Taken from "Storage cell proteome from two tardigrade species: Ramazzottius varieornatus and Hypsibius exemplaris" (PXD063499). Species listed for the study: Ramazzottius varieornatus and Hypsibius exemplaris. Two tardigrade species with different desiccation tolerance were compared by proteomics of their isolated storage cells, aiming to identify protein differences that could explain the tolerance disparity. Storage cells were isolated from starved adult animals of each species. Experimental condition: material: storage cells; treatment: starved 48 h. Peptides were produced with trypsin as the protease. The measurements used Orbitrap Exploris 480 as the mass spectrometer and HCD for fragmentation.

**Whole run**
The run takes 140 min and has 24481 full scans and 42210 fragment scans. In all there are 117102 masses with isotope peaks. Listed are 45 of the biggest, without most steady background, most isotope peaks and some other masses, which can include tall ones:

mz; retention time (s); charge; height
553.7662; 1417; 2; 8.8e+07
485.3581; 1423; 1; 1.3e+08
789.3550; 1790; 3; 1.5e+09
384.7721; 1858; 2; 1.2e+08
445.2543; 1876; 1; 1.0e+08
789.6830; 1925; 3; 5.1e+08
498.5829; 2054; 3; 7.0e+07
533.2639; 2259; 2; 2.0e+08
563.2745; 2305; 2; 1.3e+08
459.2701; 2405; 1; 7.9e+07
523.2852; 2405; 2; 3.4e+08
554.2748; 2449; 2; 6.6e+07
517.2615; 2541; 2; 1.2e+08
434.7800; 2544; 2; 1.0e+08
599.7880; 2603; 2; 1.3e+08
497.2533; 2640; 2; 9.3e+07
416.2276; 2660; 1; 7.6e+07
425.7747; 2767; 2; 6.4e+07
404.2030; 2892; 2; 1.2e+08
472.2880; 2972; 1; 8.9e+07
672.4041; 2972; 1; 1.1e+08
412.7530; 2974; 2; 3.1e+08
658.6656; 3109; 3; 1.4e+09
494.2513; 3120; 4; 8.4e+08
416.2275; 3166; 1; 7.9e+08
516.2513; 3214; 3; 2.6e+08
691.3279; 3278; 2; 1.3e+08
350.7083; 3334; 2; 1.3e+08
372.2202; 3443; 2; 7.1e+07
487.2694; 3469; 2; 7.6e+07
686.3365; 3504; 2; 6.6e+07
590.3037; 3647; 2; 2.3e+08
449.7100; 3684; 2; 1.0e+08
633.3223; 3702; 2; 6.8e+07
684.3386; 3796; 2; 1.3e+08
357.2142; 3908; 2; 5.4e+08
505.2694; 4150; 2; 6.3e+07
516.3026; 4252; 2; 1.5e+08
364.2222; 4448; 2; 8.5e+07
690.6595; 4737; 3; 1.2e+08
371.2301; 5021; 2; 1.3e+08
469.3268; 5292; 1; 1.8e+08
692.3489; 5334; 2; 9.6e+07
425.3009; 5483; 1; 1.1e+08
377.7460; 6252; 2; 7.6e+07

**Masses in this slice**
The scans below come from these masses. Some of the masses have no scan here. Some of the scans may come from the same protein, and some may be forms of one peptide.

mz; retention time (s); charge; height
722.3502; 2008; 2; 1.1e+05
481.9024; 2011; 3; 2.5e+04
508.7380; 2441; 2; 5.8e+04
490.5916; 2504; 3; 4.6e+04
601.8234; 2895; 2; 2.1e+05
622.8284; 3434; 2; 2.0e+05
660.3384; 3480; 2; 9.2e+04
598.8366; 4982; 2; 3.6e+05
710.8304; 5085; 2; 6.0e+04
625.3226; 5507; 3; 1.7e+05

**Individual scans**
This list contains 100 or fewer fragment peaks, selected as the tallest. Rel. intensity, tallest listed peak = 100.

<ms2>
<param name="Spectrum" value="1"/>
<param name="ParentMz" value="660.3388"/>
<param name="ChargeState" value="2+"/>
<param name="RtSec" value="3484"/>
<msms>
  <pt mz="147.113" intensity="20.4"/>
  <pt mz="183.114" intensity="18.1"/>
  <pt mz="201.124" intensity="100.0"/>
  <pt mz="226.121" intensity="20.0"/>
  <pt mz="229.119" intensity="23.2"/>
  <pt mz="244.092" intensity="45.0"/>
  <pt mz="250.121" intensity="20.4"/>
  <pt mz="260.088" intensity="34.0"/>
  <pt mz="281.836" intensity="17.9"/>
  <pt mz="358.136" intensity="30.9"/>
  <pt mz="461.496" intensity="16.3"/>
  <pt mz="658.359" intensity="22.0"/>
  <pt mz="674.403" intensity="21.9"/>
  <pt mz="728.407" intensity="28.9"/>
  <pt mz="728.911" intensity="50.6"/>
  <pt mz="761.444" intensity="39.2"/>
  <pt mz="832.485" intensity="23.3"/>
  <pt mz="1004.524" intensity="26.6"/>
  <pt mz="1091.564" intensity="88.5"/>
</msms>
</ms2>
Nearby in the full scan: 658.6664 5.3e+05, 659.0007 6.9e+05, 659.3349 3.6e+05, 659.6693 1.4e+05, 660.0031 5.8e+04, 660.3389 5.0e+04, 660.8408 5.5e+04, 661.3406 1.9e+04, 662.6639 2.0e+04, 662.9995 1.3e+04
Fragment matches: 147.113 y1, 674.403 y6, 761.444 y7, 832.485 y8, 1004.524 y10, 1091.564 y11, 229.119 b2, 201.124 a2, 244.092 int. GDA, 260.088 int. SGD
Best match: EVSGDASETALLK [firm, 98%]
Source protein: a variant or close relative of Sodium/potassium-transporting ATPase subunit alpha (BV898_08332, A0A1W0WQT0)

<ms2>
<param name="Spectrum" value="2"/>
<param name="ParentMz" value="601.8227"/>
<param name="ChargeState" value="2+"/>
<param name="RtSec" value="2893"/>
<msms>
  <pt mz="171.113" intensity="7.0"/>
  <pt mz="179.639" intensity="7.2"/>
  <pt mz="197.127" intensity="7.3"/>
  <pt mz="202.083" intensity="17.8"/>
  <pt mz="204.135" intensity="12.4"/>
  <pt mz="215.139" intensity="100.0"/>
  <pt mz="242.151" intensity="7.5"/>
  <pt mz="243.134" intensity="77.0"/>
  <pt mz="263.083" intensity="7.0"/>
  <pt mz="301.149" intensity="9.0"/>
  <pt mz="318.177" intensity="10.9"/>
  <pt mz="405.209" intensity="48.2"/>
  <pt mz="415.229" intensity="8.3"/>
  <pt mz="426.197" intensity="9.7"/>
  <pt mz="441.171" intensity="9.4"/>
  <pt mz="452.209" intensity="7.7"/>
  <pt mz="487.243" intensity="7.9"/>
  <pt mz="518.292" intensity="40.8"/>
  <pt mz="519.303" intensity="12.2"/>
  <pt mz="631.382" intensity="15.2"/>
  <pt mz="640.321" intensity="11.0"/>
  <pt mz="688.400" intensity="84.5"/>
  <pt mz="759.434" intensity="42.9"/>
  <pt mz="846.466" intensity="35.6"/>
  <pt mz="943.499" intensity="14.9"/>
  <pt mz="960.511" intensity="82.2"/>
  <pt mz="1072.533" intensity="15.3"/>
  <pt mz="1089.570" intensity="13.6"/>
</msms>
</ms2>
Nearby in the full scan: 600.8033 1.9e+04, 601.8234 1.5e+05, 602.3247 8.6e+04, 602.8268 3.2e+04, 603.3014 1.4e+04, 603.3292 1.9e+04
Fragment matches: 204.135 y2, 318.177 y3, 405.209 y4, 518.292 y5, 631.382 y6, 688.400 y7, 759.434 y8, 846.466 y9, 960.511 y10, 243.134 b2, 301.149 y3-NH3, 415.229 y9-NH3^2, 1072.533 y11-NH3, 426.197 b4-H2O, 215.139 a2, 171.113 int. GI, 202.083 int. NS, 242.151 int. AGI
Best match: LENSAGILSNGK [firm, 99%]
Source protein: Uncharacterized protein (BV898_01091, A0A1W0XD58)

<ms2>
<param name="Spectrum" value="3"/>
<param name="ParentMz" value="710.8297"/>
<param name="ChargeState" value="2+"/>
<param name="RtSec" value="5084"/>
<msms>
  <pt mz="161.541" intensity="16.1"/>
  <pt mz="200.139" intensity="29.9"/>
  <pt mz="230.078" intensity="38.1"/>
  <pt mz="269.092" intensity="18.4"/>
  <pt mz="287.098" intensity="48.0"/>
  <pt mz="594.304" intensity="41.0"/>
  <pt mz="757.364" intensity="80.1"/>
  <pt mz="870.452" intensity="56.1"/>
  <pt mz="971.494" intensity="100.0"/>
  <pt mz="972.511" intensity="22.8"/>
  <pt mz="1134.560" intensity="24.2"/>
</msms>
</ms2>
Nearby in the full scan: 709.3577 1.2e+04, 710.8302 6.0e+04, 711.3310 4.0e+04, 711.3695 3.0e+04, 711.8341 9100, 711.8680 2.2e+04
Fragment matches: 594.304 y5, 757.364 y6, 870.452 y7, 971.494 y8, 1134.560 y9, 230.078 b2, 287.098 b3, 269.092 b3-H2O
Best match: DNGYTIYSFQGR [firm, 98%]
Source protein: Eukaryotic translation initiation factor 3 subunit B (RvY_01481-1, A0A1D1UMJ4, Ramazzottius varieornatus)

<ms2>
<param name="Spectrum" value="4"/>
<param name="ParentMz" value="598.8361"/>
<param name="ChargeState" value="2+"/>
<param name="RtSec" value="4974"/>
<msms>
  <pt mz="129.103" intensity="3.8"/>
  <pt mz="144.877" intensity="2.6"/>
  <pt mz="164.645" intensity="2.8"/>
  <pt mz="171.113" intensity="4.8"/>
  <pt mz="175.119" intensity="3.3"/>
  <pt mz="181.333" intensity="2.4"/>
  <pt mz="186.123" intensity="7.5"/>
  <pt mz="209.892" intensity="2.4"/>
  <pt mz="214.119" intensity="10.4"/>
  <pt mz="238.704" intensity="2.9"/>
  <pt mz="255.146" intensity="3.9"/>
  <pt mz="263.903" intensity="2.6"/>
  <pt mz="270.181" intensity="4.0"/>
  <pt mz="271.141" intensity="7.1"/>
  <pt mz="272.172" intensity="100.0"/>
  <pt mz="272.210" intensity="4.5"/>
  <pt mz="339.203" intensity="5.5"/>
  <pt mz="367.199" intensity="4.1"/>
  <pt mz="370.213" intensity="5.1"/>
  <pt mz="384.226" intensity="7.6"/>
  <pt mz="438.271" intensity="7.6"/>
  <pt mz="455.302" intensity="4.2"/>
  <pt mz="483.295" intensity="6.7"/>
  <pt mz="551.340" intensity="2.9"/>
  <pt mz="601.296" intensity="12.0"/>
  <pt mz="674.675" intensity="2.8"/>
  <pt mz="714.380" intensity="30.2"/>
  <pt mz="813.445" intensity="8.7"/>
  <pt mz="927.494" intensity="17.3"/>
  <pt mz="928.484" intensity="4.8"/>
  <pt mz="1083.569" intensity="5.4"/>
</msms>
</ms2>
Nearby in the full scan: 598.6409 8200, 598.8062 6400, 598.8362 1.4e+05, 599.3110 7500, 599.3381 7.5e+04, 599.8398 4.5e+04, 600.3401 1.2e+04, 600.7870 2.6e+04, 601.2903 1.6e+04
Fragment matches: 175.119 y1, 272.172 y2, 601.296 y5, 714.380 y6, 813.445 y7, 927.494 y8, 1083.569 y10, 171.113 b2, 270.181 b3, 384.226 b4, 483.295 b5, 255.146 y2-NH3, 367.199 b4-NH3, 186.123 int. VN-CO, 214.119 int. VN, 271.141 int. GVN
Best match: LGVNVLDVDPR [firm, 99%]
Source protein: Sodium/potassium-transporting ATPase subunit alpha (BV898_08332, A0A1W0WQT0)

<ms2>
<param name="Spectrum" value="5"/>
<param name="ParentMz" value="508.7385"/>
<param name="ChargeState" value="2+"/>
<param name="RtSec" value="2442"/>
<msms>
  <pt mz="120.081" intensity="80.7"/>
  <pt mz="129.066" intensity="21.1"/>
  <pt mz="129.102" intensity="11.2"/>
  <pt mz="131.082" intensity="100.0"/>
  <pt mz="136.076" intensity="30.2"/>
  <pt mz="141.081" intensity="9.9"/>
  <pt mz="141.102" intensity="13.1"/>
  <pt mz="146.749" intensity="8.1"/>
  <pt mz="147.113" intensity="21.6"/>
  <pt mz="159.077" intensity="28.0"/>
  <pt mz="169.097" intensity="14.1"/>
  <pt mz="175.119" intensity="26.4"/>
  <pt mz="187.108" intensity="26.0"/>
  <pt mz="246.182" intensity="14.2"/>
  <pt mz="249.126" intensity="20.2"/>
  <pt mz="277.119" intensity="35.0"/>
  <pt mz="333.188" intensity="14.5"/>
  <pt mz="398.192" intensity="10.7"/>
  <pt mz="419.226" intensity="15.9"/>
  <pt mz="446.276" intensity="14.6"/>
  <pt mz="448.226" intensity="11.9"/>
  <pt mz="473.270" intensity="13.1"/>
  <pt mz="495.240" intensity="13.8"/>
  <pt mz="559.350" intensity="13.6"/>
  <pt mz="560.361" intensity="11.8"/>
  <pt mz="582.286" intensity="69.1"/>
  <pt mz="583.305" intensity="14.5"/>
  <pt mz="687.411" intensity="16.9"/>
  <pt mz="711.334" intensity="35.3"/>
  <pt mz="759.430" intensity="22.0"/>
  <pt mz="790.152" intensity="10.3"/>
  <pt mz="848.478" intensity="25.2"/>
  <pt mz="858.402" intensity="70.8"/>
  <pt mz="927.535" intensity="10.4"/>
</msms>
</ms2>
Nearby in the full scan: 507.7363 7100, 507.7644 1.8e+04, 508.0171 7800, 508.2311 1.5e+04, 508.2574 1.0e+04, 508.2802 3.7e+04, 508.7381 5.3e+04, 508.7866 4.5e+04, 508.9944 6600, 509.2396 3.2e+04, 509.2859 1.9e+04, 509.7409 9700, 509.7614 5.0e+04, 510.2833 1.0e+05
Fragment matches: 147.113 y1, 419.226 y4, 582.286 y5, 711.334 y6, 858.402 y7, 159.077 b2, 129.102 y1-H2O, 131.082 a2, 249.126 int. FE-CO, 277.119 int. FE, 120.081 immonium F, 136.076 immonium Y
Best match: SAFEYSGQK [good, 90%]
Source protein: Multifunctional fusion protein (RvY_09609-1, A0A1D1V9Y7, Ramazzottius varieornatus)

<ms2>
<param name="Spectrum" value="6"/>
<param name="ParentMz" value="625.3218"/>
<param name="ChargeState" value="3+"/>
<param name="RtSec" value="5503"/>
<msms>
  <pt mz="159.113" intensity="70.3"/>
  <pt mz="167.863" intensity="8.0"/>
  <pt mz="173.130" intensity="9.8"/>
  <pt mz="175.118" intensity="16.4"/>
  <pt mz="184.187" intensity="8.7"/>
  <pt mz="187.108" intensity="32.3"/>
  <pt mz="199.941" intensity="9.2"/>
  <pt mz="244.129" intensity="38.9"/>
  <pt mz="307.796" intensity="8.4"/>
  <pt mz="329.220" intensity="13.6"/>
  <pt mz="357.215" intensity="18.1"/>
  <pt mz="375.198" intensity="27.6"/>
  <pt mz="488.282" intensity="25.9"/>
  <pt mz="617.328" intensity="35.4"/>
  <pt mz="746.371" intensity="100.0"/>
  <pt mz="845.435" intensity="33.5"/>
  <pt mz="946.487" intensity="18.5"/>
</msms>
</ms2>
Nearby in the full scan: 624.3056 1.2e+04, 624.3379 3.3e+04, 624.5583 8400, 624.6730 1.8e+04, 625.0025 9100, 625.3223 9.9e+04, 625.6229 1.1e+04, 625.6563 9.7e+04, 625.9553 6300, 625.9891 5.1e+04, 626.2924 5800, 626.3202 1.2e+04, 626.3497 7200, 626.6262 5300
Fragment matches: 175.118 y1, 375.198 y3, 488.282 y4, 617.328 y5, 746.371 y6, 845.435 y7, 946.487 y8, 187.108 b2, 244.129 b3, 357.215 b4, 159.113 a2, 329.220 a4
Best match: SVGIISAGNETVEEIAER [firm, 99%]
Source protein: Sodium/potassium-transporting ATPase subunit alpha (BV898_08332, A0A1W0WQT0)

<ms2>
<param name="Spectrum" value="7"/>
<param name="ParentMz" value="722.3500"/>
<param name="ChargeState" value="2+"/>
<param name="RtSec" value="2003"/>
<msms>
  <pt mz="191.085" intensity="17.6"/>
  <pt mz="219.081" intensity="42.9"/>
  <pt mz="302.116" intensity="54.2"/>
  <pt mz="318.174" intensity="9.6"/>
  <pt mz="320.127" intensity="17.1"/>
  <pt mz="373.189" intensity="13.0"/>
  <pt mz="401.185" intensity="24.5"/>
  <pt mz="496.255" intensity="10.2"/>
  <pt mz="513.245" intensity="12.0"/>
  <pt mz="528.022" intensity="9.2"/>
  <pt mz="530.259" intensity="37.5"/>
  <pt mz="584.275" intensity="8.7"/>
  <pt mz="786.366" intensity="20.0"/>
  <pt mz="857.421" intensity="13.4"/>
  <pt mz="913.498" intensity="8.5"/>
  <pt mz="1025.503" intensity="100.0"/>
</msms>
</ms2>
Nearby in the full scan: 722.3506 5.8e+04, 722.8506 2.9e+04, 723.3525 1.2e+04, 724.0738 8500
Fragment matches: 318.174 y3, 530.259 y5, 786.366 y9, 857.421 y10, 1025.503 y12, 513.245 y12^2, 219.081 b2, 320.127 b3, 584.275 y6-NH3, 302.116 b3-H2O, 401.185 b4-H2O, 191.085 a2
Best match: M(ox)ATVPAAGGAAPDNGK [good, 90%]
Source protein: Sodium/potassium-transporting ATPase subunit alpha (BV898_08332, A0A1W0WQT0)

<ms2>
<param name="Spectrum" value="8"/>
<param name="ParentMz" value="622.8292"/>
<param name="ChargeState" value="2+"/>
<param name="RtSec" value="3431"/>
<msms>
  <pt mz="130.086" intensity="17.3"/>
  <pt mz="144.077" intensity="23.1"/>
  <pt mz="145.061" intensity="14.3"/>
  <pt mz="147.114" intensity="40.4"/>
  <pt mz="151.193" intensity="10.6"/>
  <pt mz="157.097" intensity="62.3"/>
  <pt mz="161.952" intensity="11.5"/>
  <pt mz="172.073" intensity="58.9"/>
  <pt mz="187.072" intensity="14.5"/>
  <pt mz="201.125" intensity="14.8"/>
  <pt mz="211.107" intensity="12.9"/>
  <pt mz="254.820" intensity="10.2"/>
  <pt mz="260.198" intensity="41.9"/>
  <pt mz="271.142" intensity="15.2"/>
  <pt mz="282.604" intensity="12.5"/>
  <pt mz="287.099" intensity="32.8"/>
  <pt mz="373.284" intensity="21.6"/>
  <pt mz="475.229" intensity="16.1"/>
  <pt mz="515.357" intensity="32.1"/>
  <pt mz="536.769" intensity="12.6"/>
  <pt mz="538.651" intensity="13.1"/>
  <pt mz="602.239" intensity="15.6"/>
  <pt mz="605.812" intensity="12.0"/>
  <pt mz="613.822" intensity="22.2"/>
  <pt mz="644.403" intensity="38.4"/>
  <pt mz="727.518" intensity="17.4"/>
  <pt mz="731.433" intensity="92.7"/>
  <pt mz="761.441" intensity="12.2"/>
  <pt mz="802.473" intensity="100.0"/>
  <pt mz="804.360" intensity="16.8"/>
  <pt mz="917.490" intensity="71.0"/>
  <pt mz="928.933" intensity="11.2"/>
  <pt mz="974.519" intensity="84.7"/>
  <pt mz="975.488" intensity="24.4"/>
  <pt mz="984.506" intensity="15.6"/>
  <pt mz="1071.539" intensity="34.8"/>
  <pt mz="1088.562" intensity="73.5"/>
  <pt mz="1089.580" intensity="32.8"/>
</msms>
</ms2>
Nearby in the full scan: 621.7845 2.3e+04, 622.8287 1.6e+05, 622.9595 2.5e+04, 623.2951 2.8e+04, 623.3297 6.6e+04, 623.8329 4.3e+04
Fragment matches: 147.114 y1, 260.198 y2, 373.284 y3, 515.357 y5, 644.403 y6, 731.433 y7, 802.473 y8, 917.490 y9, 974.519 y10, 1088.562 y11, 157.097 b2, 271.142 b3, 130.086 y1-NH3, 1071.539 y11-NH3, 613.822 precursor-H2O^2, 144.077 int. NG-CO, 172.073 int. NG, 187.072 int. DA, 287.099 int. NGD
Best match: GVNGDASEAALLK [firm, 99%]
Source protein: Sodium/potassium-transporting ATPase subunit alpha (BV898_08332, A0A1W0WQT0)

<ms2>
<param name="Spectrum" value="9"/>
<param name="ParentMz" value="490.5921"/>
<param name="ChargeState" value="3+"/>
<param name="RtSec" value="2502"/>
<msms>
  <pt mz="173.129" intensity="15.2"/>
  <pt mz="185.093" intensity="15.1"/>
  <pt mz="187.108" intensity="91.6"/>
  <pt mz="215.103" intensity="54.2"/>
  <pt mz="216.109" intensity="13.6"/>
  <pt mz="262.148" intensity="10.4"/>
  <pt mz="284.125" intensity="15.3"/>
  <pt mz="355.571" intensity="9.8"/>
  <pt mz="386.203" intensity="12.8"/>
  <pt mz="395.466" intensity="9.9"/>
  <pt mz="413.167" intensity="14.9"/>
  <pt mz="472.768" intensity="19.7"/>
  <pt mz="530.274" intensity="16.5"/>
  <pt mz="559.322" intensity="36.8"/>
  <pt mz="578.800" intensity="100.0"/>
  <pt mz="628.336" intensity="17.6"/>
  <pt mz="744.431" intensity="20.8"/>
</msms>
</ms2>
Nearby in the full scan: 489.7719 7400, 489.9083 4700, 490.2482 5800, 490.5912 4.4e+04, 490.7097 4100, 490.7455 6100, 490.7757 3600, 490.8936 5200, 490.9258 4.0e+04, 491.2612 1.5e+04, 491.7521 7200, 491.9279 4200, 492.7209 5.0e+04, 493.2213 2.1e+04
Fragment matches: 262.148 y2, 559.322 y5, 744.431 y7, 472.768 y9^2, 530.274 y10^2, 578.800 y11^2, 386.203 y11^3, 628.336 y12^2, 215.103 b2, 187.108 a2, 284.125 int. PDA, 413.167 int. PDAE
Best match: DVVPDAEGKPVTSR [firm, 99%]
Source protein: DUF1279 domain-containing protein (BV898_17678, A0A9X6NID3)

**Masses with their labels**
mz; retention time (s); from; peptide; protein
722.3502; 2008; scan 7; M(ox)ATVPAAGGAAPDNGK; Sodium/potassium-transporting ATPase subunit alpha (A0A1W0WQT0)
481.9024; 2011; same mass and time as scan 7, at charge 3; M(ox)ATVPAAGGAAPDNGK; Sodium/potassium-transporting ATPase subunit alpha (A0A1W0WQT0)
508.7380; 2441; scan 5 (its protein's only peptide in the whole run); SAFEYSGQK; Multifunctional fusion protein (A0A1D1V9Y7) (rests on one peptide)
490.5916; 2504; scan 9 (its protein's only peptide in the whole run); DVVPDAEGKPVTSR; DUF1279 domain-containing protein (A0A9X6NID3) (rests on one peptide)
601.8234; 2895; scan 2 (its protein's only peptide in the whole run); LENSAGILSNGK; Uncharacterized protein (A0A1W0XD58) (rests on one peptide)
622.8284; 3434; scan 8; GVNGDASEAALLK; Sodium/potassium-transporting ATPase subunit alpha (A0A1W0WQT0)
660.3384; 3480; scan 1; EVSGDASETALLK; a variant or close relative of Sodium/potassium-transporting ATPase subunit alpha (A0A1W0WQT0)
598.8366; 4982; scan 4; LGVNVLDVDPR; Sodium/potassium-transporting ATPase subunit alpha (A0A1W0WQT0)
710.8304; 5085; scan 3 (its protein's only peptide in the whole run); DNGYTIYSFQGR; Eukaryotic translation initiation factor 3 subunit B (A0A1D1UMJ4) (rests on one peptide)
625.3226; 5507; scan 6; SVGIISAGNETVEEIAER; Sodium/potassium-transporting ATPase subunit alpha (A0A1W0WQT0)

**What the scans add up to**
- Scans 1, 4, 6, 7 and 8: 5 peptides of Sodium/potassium-transporting ATPase subunit alpha (BV898_08332, A0A1W0WQT0) or of its close relatives.